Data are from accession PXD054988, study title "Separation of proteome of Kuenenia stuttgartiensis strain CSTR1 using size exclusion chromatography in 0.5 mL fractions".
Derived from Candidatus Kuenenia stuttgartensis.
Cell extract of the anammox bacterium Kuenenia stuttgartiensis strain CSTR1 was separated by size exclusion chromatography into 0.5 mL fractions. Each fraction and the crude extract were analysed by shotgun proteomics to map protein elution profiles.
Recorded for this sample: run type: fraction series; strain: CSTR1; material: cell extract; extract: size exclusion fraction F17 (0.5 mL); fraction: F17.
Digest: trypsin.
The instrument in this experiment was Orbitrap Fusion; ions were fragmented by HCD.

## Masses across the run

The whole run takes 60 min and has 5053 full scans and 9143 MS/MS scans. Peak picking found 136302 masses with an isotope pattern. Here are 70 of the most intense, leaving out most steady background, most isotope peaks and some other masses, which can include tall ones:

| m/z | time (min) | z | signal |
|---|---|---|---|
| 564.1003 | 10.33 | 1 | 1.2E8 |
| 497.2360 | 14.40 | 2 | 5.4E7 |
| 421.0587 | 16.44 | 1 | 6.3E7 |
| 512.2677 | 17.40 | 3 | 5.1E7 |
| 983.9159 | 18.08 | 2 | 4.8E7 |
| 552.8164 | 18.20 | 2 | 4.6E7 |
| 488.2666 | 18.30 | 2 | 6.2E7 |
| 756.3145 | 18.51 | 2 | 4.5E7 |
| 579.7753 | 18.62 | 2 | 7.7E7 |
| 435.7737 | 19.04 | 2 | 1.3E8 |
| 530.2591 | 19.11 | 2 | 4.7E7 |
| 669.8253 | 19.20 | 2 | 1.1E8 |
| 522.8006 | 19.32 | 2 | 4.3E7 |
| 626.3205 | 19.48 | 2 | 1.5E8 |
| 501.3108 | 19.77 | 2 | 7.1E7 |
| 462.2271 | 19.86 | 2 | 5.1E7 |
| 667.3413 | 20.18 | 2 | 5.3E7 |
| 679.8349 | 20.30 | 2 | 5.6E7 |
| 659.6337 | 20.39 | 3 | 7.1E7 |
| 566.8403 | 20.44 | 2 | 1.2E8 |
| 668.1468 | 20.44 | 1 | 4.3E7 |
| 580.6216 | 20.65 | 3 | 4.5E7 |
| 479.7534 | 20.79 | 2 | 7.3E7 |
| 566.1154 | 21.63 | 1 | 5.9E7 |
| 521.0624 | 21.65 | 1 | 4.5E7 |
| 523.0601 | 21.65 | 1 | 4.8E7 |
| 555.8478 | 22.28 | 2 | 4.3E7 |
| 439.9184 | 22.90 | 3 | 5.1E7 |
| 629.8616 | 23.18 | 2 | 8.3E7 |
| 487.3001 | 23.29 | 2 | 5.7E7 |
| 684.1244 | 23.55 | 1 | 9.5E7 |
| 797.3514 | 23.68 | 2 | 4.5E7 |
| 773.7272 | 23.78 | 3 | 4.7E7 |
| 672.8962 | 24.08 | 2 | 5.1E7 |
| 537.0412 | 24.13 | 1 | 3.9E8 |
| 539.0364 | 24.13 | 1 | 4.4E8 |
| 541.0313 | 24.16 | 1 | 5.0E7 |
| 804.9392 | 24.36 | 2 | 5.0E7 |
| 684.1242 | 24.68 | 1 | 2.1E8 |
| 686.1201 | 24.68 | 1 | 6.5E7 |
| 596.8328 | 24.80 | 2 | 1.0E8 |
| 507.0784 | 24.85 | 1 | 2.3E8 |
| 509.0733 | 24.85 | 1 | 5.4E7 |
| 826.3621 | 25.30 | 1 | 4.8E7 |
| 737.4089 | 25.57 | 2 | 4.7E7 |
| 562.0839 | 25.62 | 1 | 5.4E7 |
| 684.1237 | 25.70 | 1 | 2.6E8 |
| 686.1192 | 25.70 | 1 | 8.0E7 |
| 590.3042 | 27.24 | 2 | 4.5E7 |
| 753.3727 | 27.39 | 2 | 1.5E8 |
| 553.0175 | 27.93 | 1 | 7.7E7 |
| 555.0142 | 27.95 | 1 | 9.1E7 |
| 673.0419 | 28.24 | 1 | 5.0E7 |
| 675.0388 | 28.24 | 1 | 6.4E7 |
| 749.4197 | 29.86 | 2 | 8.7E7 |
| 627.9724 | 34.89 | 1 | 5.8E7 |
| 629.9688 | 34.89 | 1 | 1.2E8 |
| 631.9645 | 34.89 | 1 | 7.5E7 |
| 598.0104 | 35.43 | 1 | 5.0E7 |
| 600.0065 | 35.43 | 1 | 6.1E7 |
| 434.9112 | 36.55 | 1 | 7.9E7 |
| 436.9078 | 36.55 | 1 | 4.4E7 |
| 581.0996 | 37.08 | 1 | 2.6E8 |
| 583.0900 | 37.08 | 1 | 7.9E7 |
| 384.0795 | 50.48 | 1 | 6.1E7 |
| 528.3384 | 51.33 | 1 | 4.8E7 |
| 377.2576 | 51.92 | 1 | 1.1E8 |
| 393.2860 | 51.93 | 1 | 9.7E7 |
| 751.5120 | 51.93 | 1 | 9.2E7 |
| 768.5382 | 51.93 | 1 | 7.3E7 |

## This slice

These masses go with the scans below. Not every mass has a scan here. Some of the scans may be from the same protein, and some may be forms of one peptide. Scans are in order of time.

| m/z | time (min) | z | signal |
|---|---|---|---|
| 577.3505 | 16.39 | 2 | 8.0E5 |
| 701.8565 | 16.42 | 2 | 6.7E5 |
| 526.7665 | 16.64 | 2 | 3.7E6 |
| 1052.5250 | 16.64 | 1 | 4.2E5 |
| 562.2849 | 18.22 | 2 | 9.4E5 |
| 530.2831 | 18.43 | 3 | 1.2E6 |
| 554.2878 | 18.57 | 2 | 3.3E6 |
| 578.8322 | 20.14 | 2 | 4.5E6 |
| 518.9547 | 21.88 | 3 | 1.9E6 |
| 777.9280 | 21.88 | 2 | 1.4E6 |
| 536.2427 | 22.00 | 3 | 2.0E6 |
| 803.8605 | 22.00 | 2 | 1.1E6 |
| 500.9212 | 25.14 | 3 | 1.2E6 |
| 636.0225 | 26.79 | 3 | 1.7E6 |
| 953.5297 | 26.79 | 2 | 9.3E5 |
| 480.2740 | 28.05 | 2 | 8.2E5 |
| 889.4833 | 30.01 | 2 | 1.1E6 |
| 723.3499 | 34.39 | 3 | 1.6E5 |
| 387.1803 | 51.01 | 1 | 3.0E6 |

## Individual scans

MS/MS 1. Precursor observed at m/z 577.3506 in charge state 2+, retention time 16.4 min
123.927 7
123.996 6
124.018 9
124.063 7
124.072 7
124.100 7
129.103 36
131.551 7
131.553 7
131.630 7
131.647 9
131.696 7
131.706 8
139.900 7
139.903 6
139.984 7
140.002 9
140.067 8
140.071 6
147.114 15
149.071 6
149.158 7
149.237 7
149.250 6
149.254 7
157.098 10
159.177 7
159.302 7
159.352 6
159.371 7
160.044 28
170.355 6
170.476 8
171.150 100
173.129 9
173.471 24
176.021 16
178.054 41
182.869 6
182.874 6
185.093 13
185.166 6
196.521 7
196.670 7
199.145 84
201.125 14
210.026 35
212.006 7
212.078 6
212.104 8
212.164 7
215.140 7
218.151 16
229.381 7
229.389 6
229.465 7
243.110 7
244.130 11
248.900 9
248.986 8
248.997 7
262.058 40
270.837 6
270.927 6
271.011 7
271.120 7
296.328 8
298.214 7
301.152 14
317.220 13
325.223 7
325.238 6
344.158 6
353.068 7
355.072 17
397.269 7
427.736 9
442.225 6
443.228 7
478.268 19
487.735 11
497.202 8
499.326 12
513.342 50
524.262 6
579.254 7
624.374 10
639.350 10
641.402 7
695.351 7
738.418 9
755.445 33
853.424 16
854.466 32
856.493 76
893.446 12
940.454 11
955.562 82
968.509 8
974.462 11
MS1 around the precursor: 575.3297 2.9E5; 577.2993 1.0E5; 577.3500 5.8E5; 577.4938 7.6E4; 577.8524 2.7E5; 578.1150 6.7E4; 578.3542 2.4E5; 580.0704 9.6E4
Sequence: VVVTNQPVVAK
Reliability: very high
Source protein: Putative mannose-1-phosphate guanylyltransferase (KsCSTR_34960, Q1Q6W7, Kuenenia stuttgartiensis)
Labelled peaks:
129.10: y1-H2O
147.11: y1
171.15: a2
199.15: b2
201.13: y2-NH3
218.15: y2
298.21: b3
317.22: y3
344.16: internal-TNQ
443.23: internal-VTNQ
513.34: y5
624.37: y6-NH3
641.40: y6
738.42: b7
755.45: y7
856.49: y8
955.56: y9

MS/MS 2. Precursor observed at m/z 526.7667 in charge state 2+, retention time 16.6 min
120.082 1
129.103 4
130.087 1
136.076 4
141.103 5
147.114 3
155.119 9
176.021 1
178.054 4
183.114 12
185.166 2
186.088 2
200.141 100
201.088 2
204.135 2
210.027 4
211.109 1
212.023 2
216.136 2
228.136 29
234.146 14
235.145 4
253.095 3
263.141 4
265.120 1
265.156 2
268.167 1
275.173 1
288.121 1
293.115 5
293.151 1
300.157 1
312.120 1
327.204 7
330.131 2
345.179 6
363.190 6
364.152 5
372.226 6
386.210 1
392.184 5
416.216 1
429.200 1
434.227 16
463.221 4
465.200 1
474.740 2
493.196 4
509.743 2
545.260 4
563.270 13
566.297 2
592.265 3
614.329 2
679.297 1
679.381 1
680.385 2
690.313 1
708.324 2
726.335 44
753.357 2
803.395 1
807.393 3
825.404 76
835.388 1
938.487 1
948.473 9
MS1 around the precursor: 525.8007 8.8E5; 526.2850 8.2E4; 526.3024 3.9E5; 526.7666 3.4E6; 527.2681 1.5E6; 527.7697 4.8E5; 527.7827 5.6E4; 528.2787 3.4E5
Sequence: NIVYEAESK
Reliability: very high
Source protein: Polyamine aminopropyltransferase (speE, Q1PW20, Kuenenia stuttgartiensis)
Labelled peaks:
129.10: y1-H2O
130.09: y1-NH3
136.08: Y immonium
147.11: y1
200.14: a2
201.09: internal-EA
211.11: b2-NH3
216.14: y2-H2O
228.14: b2
234.15: y2
235.15: internal-VY-CO
263.14: internal-VY
265.12: internal-YE-CO
288.12: internal-AES
293.12: internal-YE
312.12: internal-EAE-H2O
327.20: b3
330.13: internal-EAE
345.18: y3-H2O
363.19: y3
364.15: internal-YEA
392.18: internal-VYE
416.22: y4-H2O
434.23: y4
463.22: internal-VYEA
493.20: internal-YEAE
545.26: y5-H2O
563.27: y5
708.32: y6-H2O
726.34: y6
807.39: y7-H2O
825.40: y7
938.49: y8

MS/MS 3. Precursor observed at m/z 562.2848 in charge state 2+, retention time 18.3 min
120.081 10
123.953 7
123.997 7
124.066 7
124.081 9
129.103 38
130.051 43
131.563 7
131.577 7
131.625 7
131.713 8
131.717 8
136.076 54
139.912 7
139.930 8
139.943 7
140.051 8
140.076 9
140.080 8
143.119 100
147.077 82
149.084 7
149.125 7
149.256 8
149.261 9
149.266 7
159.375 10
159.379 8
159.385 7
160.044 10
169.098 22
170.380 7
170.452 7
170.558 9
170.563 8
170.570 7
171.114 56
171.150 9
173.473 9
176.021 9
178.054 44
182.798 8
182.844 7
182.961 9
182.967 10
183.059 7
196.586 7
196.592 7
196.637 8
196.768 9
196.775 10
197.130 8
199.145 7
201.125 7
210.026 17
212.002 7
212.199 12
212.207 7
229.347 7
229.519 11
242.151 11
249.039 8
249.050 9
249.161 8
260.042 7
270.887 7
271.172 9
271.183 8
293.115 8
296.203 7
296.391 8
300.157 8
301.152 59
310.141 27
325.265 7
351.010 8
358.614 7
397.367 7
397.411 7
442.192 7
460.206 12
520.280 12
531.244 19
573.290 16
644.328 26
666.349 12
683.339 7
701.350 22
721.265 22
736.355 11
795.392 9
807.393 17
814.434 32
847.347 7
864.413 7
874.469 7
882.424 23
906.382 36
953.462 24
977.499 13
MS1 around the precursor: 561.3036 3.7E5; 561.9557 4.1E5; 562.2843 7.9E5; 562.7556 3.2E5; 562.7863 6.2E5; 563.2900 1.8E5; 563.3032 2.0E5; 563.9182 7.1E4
Sequence: GLASEKDIYQ
Reliability: very high
Source protein: Putative mannose-1-phosphate guanylyltransferase (KsCSTR_34960, Q1Q6W7, Kuenenia stuttgartiensis)
Labelled peaks:
130.05: y1-NH3
136.08: Y immonium
143.12: a2
147.08: y1
171.11: b2
242.15: b3
293.12: y2-NH3
310.14: y2
460.21: internal-SEKD
520.28: internal-KDIY
666.35: y5
683.34: b7-H2O
701.35: b7
795.39: y6
814.43: b8
864.41: y7-H2O
882.42: y7
953.46: y8
977.50: b9

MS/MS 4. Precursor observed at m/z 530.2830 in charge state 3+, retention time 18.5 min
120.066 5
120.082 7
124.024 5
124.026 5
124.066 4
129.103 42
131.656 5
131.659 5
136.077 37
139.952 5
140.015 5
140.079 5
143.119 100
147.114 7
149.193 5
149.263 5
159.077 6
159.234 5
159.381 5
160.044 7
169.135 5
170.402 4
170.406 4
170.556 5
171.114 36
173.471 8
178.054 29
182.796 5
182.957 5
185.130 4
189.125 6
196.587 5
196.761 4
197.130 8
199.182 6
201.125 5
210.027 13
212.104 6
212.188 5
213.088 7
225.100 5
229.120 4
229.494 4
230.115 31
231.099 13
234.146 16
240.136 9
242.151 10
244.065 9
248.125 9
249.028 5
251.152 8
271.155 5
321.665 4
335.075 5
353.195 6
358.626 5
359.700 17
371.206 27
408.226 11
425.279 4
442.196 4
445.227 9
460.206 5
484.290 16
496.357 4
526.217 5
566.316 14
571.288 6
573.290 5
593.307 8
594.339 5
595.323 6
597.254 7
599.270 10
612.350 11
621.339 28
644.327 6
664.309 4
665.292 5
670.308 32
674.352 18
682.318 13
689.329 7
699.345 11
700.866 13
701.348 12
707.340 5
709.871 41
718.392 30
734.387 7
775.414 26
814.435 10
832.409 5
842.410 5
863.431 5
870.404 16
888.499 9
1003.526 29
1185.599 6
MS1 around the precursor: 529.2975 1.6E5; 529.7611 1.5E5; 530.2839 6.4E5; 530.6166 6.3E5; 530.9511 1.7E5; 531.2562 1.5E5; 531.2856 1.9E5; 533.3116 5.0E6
Against scan 3, the neutral mass is about 465.27 Da heavier. Shared peaks include scan 3's b2, b3, b7 and b8. Shifted by that mass: that scan's y1 to 612.35 (y5 here), y2 to 775.41 (y6 here).
Sequence: GLASEKDIYQIHSK
Reliability: very high
Source protein: Putative mannose-1-phosphate guanylyltransferase (KsCSTR_34960, Q1Q6W7, Kuenenia stuttgartiensis)
Labelled peaks:
129.10: y1-H2O
136.08: Y immonium
143.12: a2
147.11: y1
159.08: internal-AS
171.11: b2
185.13: internal-LA
201.13: internal-DI-CO
225.10: internal-HS
229.12: internal-DI
234.15: y2
242.15: b3
251.15: internal-IH
353.20: y3-H2O
371.21: y3
460.21: internal-SEKD
484.29: y4
566.32: y9++
594.34: y5-H2O
595.32: y5-NH3
612.35: y5
674.35: y11++
700.87: y12-H2O++
701.35: b7
709.87: y12++
775.41: y6
814.44: b8
888.50: y7
1003.53: y8

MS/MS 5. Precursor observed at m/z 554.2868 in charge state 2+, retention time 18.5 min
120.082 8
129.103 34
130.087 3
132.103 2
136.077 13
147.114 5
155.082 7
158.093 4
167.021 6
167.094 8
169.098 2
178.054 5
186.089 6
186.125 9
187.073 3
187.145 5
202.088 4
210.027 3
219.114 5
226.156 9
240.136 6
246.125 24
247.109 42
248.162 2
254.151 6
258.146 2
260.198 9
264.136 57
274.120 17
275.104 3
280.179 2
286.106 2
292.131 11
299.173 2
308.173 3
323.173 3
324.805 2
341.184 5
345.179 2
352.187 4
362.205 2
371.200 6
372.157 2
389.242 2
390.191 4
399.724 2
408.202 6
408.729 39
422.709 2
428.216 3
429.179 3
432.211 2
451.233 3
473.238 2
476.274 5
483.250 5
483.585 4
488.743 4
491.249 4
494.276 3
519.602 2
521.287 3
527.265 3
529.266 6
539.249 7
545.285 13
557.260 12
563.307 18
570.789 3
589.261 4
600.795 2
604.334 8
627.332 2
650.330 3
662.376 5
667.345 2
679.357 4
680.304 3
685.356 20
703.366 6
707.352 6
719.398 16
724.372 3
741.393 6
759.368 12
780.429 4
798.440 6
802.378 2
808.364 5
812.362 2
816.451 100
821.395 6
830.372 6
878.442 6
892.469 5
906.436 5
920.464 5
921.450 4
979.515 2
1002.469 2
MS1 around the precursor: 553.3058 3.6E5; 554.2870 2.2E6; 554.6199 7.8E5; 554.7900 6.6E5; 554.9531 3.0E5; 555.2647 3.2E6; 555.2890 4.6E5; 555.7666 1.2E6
Sequence: QYPGVSSEKI
Reliability: very high
Source protein: Polyamine aminopropyltransferase (speE, Q1PW20, Kuenenia stuttgartiensis)
Labelled peaks:
132.10: y1
136.08: Y immonium
155.08: internal-PG
240.14: internal-EK-H2O
254.15: internal-PGV
258.15: internal-EK
260.20: y2
264.14: a2
274.12: b2-H2O
275.10: b2-NH3
292.13: b2
341.18: internal-PGVS
345.18: internal-SEK
372.16: b3-NH3
389.24: y3
399.72: y8-H2O++
408.73: y8++
428.22: internal-PGVSS
429.18: b4-NH3
432.21: internal-SSEK
476.27: y4
488.74: b9++
527.27: b5-H2O
545.29: parent-H2O++
557.26: internal-PGVSSE
563.31: y5
662.38: y6
719.40: y7
798.44: y8-H2O
816.45: y8
830.37: b8-H2O
979.52: y9

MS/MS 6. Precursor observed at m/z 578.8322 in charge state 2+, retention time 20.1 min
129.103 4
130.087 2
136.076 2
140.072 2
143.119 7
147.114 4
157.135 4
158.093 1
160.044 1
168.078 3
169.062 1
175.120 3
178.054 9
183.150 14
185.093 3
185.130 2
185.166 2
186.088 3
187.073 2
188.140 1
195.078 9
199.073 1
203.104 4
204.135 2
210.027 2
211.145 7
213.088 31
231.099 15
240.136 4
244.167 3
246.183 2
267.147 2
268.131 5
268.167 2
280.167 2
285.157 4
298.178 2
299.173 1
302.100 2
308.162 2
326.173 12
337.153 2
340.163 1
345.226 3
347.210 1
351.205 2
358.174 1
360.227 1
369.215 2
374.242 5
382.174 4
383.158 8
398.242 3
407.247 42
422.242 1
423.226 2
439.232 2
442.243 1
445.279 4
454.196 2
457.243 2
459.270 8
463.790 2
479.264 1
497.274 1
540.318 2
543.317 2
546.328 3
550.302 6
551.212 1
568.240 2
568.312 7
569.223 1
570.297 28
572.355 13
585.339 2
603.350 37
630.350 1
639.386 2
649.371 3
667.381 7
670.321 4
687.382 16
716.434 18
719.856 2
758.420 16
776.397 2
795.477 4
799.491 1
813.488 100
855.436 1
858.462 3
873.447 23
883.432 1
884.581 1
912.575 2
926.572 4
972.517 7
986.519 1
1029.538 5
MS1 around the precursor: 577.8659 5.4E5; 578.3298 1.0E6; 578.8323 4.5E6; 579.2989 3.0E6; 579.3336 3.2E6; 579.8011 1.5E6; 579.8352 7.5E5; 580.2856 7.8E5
Sequence: ETIPLGTAGAVK
Reliability: very high
Source protein: Putative mannose-1-phosphate guanylyltransferase (KsCSTR_34960, Q1Q6W7, Kuenenia stuttgartiensis)
Labelled peaks:
129.10: y1-H2O
130.09: y1-NH3
147.11: y1
183.15: internal-IP-CO
203.10: a2
211.15: internal-IP
213.09: b2-H2O
231.10: b2
246.18: y2
268.17: internal-PLG
299.17: internal-AGAV
326.17: b3-H2O
369.22: internal-PLGT
374.24: y4
398.24: y9-H2O++
407.25: y9++
423.23: b4-H2O
445.28: y5
463.79: y10++
497.27: internal-PLGTAG
546.33: y6
585.34: y7-H2O
603.35: y7
716.43: y8
795.48: y9-H2O
813.49: y9
926.57: y10

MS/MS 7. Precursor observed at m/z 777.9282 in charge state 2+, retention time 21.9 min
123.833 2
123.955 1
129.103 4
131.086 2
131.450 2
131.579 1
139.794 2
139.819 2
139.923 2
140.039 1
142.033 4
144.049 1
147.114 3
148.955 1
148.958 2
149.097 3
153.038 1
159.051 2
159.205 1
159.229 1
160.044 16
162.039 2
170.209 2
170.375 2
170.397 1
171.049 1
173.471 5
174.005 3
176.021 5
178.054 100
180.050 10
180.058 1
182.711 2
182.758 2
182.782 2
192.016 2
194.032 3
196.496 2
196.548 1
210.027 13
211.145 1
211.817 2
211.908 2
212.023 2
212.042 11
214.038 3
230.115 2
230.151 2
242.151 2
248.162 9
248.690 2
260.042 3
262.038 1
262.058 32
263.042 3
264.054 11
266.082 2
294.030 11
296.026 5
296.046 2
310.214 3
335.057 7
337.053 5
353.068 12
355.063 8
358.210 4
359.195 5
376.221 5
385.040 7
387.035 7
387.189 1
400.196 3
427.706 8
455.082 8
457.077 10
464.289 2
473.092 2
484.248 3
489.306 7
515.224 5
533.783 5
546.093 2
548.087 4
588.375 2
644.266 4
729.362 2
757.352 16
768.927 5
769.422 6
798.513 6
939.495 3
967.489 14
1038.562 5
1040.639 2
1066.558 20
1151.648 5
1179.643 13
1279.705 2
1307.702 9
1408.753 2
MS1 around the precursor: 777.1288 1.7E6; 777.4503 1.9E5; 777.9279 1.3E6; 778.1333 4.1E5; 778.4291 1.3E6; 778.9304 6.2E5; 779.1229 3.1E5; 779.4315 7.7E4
Sequence: RQDDEIPIVIQTK
Reliability: very high
Source protein: Putative mannose-1-phosphate guanylyltransferase (KsCSTR_34960, Q1Q6W7, Kuenenia stuttgartiensis)
Labelled peaks:
129.10: y1-H2O
147.11: y1
230.15: y2-H2O
248.16: y2
310.21: internal-PIV
358.21: y3-H2O
359.20: y3-NH3
376.22: y3
400.20: b3
427.71: b7++
484.25: b8++
489.31: y4
515.22: b4
533.78: b9++
588.38: y5
644.27: b5
757.35: b6
768.93: parent-H2O++
769.42: parent-NH3++
798.51: y7
939.50: a8
967.49: b8
1038.56: a9
1040.64: y9
1066.56: b9
1151.65: a10
1179.64: b10
1279.71: a11
1307.70: b11
1408.75: b12

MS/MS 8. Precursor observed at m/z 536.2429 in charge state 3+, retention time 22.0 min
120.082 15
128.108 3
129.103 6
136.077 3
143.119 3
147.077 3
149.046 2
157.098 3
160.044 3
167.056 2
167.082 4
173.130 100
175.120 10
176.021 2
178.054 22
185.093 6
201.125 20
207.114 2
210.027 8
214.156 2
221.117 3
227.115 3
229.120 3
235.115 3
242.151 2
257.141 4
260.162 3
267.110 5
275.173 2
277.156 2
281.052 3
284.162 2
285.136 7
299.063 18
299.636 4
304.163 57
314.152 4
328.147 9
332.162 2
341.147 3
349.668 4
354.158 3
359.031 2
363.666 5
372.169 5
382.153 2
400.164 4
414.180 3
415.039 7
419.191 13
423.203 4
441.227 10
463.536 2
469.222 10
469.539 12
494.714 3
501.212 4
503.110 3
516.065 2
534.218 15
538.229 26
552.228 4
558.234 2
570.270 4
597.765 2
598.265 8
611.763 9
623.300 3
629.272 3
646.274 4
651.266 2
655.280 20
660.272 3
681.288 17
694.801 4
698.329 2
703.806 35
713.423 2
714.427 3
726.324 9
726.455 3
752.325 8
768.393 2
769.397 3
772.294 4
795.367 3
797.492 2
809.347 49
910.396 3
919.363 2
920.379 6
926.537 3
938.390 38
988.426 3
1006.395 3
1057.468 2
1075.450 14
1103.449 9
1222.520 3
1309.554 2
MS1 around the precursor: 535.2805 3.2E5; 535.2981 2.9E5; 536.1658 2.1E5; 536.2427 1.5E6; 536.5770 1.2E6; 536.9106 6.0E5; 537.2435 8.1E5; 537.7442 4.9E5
Sequence: SLPSFHEGAFDDER
Reliability: very high
Source protein: Polyamine aminopropyltransferase (speE, Q1PW20, Kuenenia stuttgartiensis)
Labelled peaks:
120.08: F immonium
157.10: internal-PS-CO
167.08: internal-PS-H2O
173.13: a2
175.12: y1
185.09: internal-PS
201.13: b2
257.14: internal-FH-CO
267.11: internal-HE
285.14: internal-FH
304.16: y2
314.15: internal-PSF-H2O
332.16: internal-PSF
341.15: y5++
354.16: internal-SFH-H2O
372.17: internal-SFH
414.18: internal-FHE
419.19: y3
469.22: internal-PSFH
469.54: y12+++
501.21: internal-SFHE
534.22: y4
538.23: y9++
598.27: internal-PSFHE
611.76: y10++
646.27: y11-H2O++
655.28: y11++
681.29: y5
694.80: y12-H2O++
703.81: y12++
752.33: y6
809.35: y7
920.38: y8-H2O
938.39: y8
1075.45: y9
1222.52: y10
1309.55: y11

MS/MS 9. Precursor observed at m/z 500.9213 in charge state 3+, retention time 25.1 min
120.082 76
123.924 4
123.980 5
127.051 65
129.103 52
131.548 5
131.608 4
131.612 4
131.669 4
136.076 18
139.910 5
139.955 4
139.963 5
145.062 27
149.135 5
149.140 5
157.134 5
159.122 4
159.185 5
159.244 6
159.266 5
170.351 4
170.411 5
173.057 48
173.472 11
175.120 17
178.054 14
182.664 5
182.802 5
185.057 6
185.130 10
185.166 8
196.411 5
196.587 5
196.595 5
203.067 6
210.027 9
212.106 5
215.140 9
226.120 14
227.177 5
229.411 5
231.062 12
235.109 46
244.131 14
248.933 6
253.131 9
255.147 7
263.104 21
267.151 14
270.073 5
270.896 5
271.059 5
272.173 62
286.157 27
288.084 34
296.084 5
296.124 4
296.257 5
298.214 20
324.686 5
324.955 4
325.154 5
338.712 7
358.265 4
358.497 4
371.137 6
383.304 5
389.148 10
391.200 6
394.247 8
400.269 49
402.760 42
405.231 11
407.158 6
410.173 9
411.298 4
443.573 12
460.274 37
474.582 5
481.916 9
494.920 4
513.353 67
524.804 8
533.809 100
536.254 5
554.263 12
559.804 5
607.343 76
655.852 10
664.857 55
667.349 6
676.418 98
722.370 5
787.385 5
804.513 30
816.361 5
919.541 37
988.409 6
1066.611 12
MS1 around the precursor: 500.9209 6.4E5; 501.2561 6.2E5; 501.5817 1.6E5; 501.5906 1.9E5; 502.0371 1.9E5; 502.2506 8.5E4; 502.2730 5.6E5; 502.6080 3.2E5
Sequence: unknown

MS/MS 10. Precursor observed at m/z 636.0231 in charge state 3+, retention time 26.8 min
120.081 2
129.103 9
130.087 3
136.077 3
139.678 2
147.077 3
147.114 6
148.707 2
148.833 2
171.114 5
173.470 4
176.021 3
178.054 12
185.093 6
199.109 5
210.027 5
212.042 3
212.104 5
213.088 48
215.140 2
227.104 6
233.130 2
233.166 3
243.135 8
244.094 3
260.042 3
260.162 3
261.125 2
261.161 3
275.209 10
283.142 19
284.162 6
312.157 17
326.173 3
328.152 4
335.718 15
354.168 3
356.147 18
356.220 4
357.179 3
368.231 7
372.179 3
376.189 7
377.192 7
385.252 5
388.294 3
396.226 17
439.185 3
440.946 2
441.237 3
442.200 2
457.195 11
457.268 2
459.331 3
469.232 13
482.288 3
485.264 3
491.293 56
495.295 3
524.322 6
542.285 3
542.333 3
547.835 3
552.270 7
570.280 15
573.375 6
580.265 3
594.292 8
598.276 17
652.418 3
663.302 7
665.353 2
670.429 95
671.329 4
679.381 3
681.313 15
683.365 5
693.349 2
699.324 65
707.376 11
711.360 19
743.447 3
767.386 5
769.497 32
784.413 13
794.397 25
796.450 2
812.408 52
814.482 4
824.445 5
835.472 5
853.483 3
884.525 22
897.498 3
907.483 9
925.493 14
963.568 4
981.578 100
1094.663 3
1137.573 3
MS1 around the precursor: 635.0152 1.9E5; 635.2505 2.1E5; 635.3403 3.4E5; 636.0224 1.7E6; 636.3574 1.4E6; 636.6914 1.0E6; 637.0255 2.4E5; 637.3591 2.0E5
Sequence: TPEELELLPDVPNAIKK
Reliability: very high
Source protein: Putative mannose-1-phosphate guanylyltransferase (KsCSTR_34960, Q1Q6W7, Kuenenia stuttgartiensis)
Labelled peaks:
129.10: y1-H2O
130.09: y1-NH3
147.11: y1
171.11: a2
185.09: internal-PD-CO
199.11: b2
212.10: internal-PN
213.09: internal-PD
215.14: internal-EL-CO
227.10: internal-PE
243.14: internal-EL
275.21: y2
283.14: internal-PNA
312.16: internal-PDV
326.17: internal-LPD
328.15: b3
335.72: y6++
354.17: internal-EEL-H2O
356.15: internal-PEE
356.22: internal-LEL
372.18: internal-EEL
385.25: y7++
388.29: y3
396.23: internal-PNAI
439.19: b4-H2O
457.20: b4
459.33: y4
469.23: internal-PEEL
482.29: y9-H2O++
485.26: internal-ELEL
491.29: y9++
524.32: internal-PNAIK
542.29: a5
547.84: y10++
552.27: b5-H2O
570.28: b5
573.38: y5
594.29: internal-PDVPNA
598.28: internal-PEELE
670.43: y6
671.33: a6
681.31: b6-H2O
699.32: b6
711.36: internal-PEELEL
769.50: y7
784.41: a7
794.40: b7-H2O
812.41: b7
884.53: y8
897.50: a8
907.48: b8-H2O
925.49: b8
963.57: y9-H2O
981.58: y9
1094.66: y10
1137.57: b10

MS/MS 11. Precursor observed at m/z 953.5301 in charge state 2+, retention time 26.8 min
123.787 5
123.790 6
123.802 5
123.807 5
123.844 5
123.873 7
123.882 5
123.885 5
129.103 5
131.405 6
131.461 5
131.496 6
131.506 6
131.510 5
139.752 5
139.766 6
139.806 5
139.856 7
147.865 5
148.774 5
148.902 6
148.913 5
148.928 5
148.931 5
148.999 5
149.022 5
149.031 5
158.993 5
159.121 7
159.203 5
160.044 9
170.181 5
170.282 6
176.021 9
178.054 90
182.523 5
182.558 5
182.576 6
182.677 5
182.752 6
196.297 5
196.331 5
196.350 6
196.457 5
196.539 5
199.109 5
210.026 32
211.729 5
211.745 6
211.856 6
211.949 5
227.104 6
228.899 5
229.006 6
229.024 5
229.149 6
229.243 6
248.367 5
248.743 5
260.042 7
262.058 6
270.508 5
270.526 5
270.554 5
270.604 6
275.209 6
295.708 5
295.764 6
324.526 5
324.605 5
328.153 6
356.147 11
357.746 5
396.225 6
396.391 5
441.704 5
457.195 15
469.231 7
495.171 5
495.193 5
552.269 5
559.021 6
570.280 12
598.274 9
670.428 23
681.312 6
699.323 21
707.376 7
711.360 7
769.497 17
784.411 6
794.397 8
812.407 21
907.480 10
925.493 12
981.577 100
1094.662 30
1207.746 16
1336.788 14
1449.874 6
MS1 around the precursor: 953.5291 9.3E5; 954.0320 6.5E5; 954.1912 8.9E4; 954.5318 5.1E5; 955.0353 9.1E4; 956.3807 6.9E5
Same neutral mass as scan 10, in a different charge state and at about the same time. Shared peaks include scan 10's b6, b7, b8, y2, y6, y7, y9 and y10.
Sequence: TPEELELLPDVPNAIKK
Reliability: very high
Source protein: Putative mannose-1-phosphate guanylyltransferase (KsCSTR_34960, Q1Q6W7, Kuenenia stuttgartiensis)
Labelled peaks:
129.10: y1-H2O
199.11: b2
275.21: y2
328.15: b3
356.15: internal-PEE
396.23: internal-PNAI
457.20: b4
469.23: internal-PEEL
552.27: b5-H2O
570.28: b5
598.27: internal-PEELE
670.43: y6
681.31: b6-H2O
699.32: b6
711.36: internal-PEELEL
769.50: y7
784.41: a7
794.40: b7-H2O
812.41: b7
907.48: b8-H2O
925.49: b8
981.58: y9
1094.66: y10
1207.75: y11
1336.79: y12
1449.87: y13

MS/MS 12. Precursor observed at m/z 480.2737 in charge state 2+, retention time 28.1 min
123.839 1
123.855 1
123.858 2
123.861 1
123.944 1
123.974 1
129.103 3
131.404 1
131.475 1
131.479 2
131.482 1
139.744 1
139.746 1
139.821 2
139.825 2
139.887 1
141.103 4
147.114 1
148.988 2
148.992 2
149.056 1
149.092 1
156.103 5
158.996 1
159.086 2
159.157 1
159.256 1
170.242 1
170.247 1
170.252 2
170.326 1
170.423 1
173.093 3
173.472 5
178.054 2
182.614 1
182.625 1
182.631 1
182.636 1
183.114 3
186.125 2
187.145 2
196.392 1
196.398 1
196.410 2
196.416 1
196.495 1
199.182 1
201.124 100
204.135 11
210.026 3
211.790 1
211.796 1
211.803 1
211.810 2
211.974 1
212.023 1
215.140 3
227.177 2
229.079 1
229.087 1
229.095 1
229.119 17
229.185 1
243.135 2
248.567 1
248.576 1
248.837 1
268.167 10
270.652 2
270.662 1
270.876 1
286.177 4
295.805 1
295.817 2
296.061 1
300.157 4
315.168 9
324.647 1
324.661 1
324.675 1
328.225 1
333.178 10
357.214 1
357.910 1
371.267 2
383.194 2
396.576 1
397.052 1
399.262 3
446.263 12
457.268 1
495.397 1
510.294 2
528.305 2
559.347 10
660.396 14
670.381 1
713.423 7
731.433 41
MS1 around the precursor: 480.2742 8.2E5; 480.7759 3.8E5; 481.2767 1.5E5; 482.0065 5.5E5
Sequence: DIATLLEGK
Reliability: very high
Source protein: Putative mannose-1-phosphate guanylyltransferase (KsCSTR_34960, Q1Q6W7, Kuenenia stuttgartiensis)
Labelled peaks:
129.10: y1-H2O
147.11: y1
173.09: internal-AT
186.13: y2-H2O
187.15: internal-TL-CO
199.18: internal-LL-CO
201.12: a2
204.14: y2
215.14: internal-TL
227.18: internal-LL
229.12: b2
243.14: internal-LE
268.17: internal-IAT-H2O
286.18: internal-IAT
300.16: b3
315.17: y3-H2O
328.23: internal-TLL
333.18: y3
357.21: y7-H2O++
383.19: b4-H2O
399.26: internal-IATL
446.26: y4
457.27: internal-TLLE
559.35: y5
660.40: y6
713.42: y7-H2O
731.43: y7

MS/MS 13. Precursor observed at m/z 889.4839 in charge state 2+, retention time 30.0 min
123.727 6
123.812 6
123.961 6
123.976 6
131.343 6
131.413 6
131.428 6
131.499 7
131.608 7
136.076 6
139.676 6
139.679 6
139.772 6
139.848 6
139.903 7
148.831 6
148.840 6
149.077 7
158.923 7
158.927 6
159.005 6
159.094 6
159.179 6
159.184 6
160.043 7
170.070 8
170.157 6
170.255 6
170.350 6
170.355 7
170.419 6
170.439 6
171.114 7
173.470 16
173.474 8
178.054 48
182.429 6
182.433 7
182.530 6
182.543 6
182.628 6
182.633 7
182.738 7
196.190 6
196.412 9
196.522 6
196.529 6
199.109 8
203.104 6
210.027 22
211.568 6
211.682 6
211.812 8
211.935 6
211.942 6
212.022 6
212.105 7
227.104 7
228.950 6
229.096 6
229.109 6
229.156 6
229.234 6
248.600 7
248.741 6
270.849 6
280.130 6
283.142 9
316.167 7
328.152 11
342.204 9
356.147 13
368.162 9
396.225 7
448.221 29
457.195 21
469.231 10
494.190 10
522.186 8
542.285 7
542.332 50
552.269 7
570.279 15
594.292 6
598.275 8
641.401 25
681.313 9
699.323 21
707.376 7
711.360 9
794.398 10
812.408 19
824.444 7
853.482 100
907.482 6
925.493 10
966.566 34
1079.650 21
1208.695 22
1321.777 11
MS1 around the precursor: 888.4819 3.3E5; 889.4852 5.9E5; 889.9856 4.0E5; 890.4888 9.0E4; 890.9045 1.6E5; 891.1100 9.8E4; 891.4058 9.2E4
Compared with scan 11, this peptide measures about 128.09 Da lighter. Recurring here: that scan's b2, b3, b4, b5, b6, b7 and b8. Moved by the same mass: that scan's y6 to 542.33 (y5 here), y7 to 641.40 (y6 here), y9 to 853.48 (y8 here), y10 to 966.57 (y9 here), y11 to 1079.65 (y10 here).
Sequence: TPEELELLPDVPNAIK
Reliability: very high
Source protein: Putative mannose-1-phosphate guanylyltransferase (KsCSTR_34960, Q1Q6W7, Kuenenia stuttgartiensis)
Labelled peaks:
171.11: a2
199.11: b2
283.14: internal-PNA
328.15: b3
356.15: internal-PEE
396.23: internal-PNAI
457.20: b4
469.23: internal-PEEL
542.29: a5
542.33: y5
552.27: b5-H2O
570.28: b5
594.29: internal-PDVPNA
598.28: internal-PEELE
641.40: y6
681.31: b6-H2O
699.32: b6
711.36: internal-PEELEL
794.40: b7-H2O
812.41: b7
853.48: y8
907.48: b8-H2O
925.49: b8
966.57: y9
1079.65: y10
1208.70: y11
1321.78: y12

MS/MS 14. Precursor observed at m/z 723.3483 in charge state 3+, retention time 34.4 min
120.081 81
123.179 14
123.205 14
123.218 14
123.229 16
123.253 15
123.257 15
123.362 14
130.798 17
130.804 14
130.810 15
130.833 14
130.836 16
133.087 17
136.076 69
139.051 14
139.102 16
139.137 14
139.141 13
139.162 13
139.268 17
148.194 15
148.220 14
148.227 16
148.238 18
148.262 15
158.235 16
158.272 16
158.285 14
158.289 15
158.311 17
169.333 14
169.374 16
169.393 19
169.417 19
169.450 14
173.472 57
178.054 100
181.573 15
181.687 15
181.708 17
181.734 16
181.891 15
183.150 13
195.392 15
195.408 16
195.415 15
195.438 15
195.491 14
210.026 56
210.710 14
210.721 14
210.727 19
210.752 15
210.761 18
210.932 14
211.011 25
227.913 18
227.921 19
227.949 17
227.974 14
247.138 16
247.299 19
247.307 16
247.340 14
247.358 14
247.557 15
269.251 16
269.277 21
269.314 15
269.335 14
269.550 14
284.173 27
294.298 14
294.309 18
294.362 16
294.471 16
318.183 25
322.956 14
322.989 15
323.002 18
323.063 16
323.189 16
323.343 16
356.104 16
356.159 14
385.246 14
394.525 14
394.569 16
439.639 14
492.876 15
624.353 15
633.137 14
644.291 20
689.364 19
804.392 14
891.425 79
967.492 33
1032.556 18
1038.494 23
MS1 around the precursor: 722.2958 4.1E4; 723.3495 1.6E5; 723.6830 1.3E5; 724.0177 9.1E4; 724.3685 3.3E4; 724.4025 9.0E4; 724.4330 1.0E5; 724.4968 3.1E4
Sequence: LPLNWIDDYFSDYELHK
Reliability: moderate
Source protein: Polyamine aminopropyltransferase (speE, Q1PW20, Kuenenia stuttgartiensis), if the peptide is right
Labelled peaks:
120.08: F immonium
136.08: Y immonium
183.15: a2
284.17: y2
624.35: b5
689.36: y5
804.39: y6
891.43: y7
967.49: b8
1038.49: y8

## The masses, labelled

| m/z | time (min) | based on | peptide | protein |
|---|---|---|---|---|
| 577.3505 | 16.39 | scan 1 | VVVTNQPVVAK | Putative mannose-1-phosphate guanylyltransferase (Q1Q6W7) |
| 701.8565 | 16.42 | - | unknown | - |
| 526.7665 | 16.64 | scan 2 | NIVYEAESK | speE |
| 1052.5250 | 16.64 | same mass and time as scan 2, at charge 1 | NIVYEAESK | speE |
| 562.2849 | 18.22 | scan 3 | GLASEKDIYQ | Putative mannose-1-phosphate guanylyltransferase (Q1Q6W7) |
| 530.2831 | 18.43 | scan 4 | GLASEKDIYQIHSK | Putative mannose-1-phosphate guanylyltransferase (Q1Q6W7) |
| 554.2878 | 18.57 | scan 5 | QYPGVSSEKI | speE |
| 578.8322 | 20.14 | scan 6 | ETIPLGTAGAVK | Putative mannose-1-phosphate guanylyltransferase (Q1Q6W7) |
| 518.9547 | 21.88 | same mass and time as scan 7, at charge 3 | RQDDEIPIVIQTK | Putative mannose-1-phosphate guanylyltransferase (Q1Q6W7) |
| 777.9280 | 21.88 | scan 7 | RQDDEIPIVIQTK | Putative mannose-1-phosphate guanylyltransferase (Q1Q6W7) |
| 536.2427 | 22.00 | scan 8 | SLPSFHEGAFDDER | speE |
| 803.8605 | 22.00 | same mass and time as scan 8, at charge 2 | SLPSFHEGAFDDER | speE |
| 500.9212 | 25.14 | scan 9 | unknown | - |
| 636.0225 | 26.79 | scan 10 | TPEELELLPDVPNAIKK | Putative mannose-1-phosphate guanylyltransferase (Q1Q6W7) |
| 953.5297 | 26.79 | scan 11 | TPEELELLPDVPNAIKK | Putative mannose-1-phosphate guanylyltransferase (Q1Q6W7) |
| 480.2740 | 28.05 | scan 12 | DIATLLEGK | Putative mannose-1-phosphate guanylyltransferase (Q1Q6W7) |
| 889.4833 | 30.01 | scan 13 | TPEELELLPDVPNAIK | Putative mannose-1-phosphate guanylyltransferase (Q1Q6W7) |
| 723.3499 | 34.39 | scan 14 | LPLNWIDDYFSDYELHK (uncertain) | speE, if the peptide is right |
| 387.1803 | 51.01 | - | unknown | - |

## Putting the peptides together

- Scans 1, 3, 4, 6, 7, 10, 11, 12 and 13: 8 peptides of Putative mannose-1-phosphate guanylyltransferase (KsCSTR_34960, Q1Q6W7, Kuenenia stuttgartiensis). These scans cover residues 79-90, 266-282, 291-315, 517-525 and 609-621 of its 632 residues.
- Scans 2, 5 and 8: 3 peptides of Polyamine aminopropyltransferase (speE, Q1PW20, Kuenenia stuttgartiensis). These scans cover residues 25-33, 122-135 and 304-313 of its 313 residues. Scan 14 may belong here too.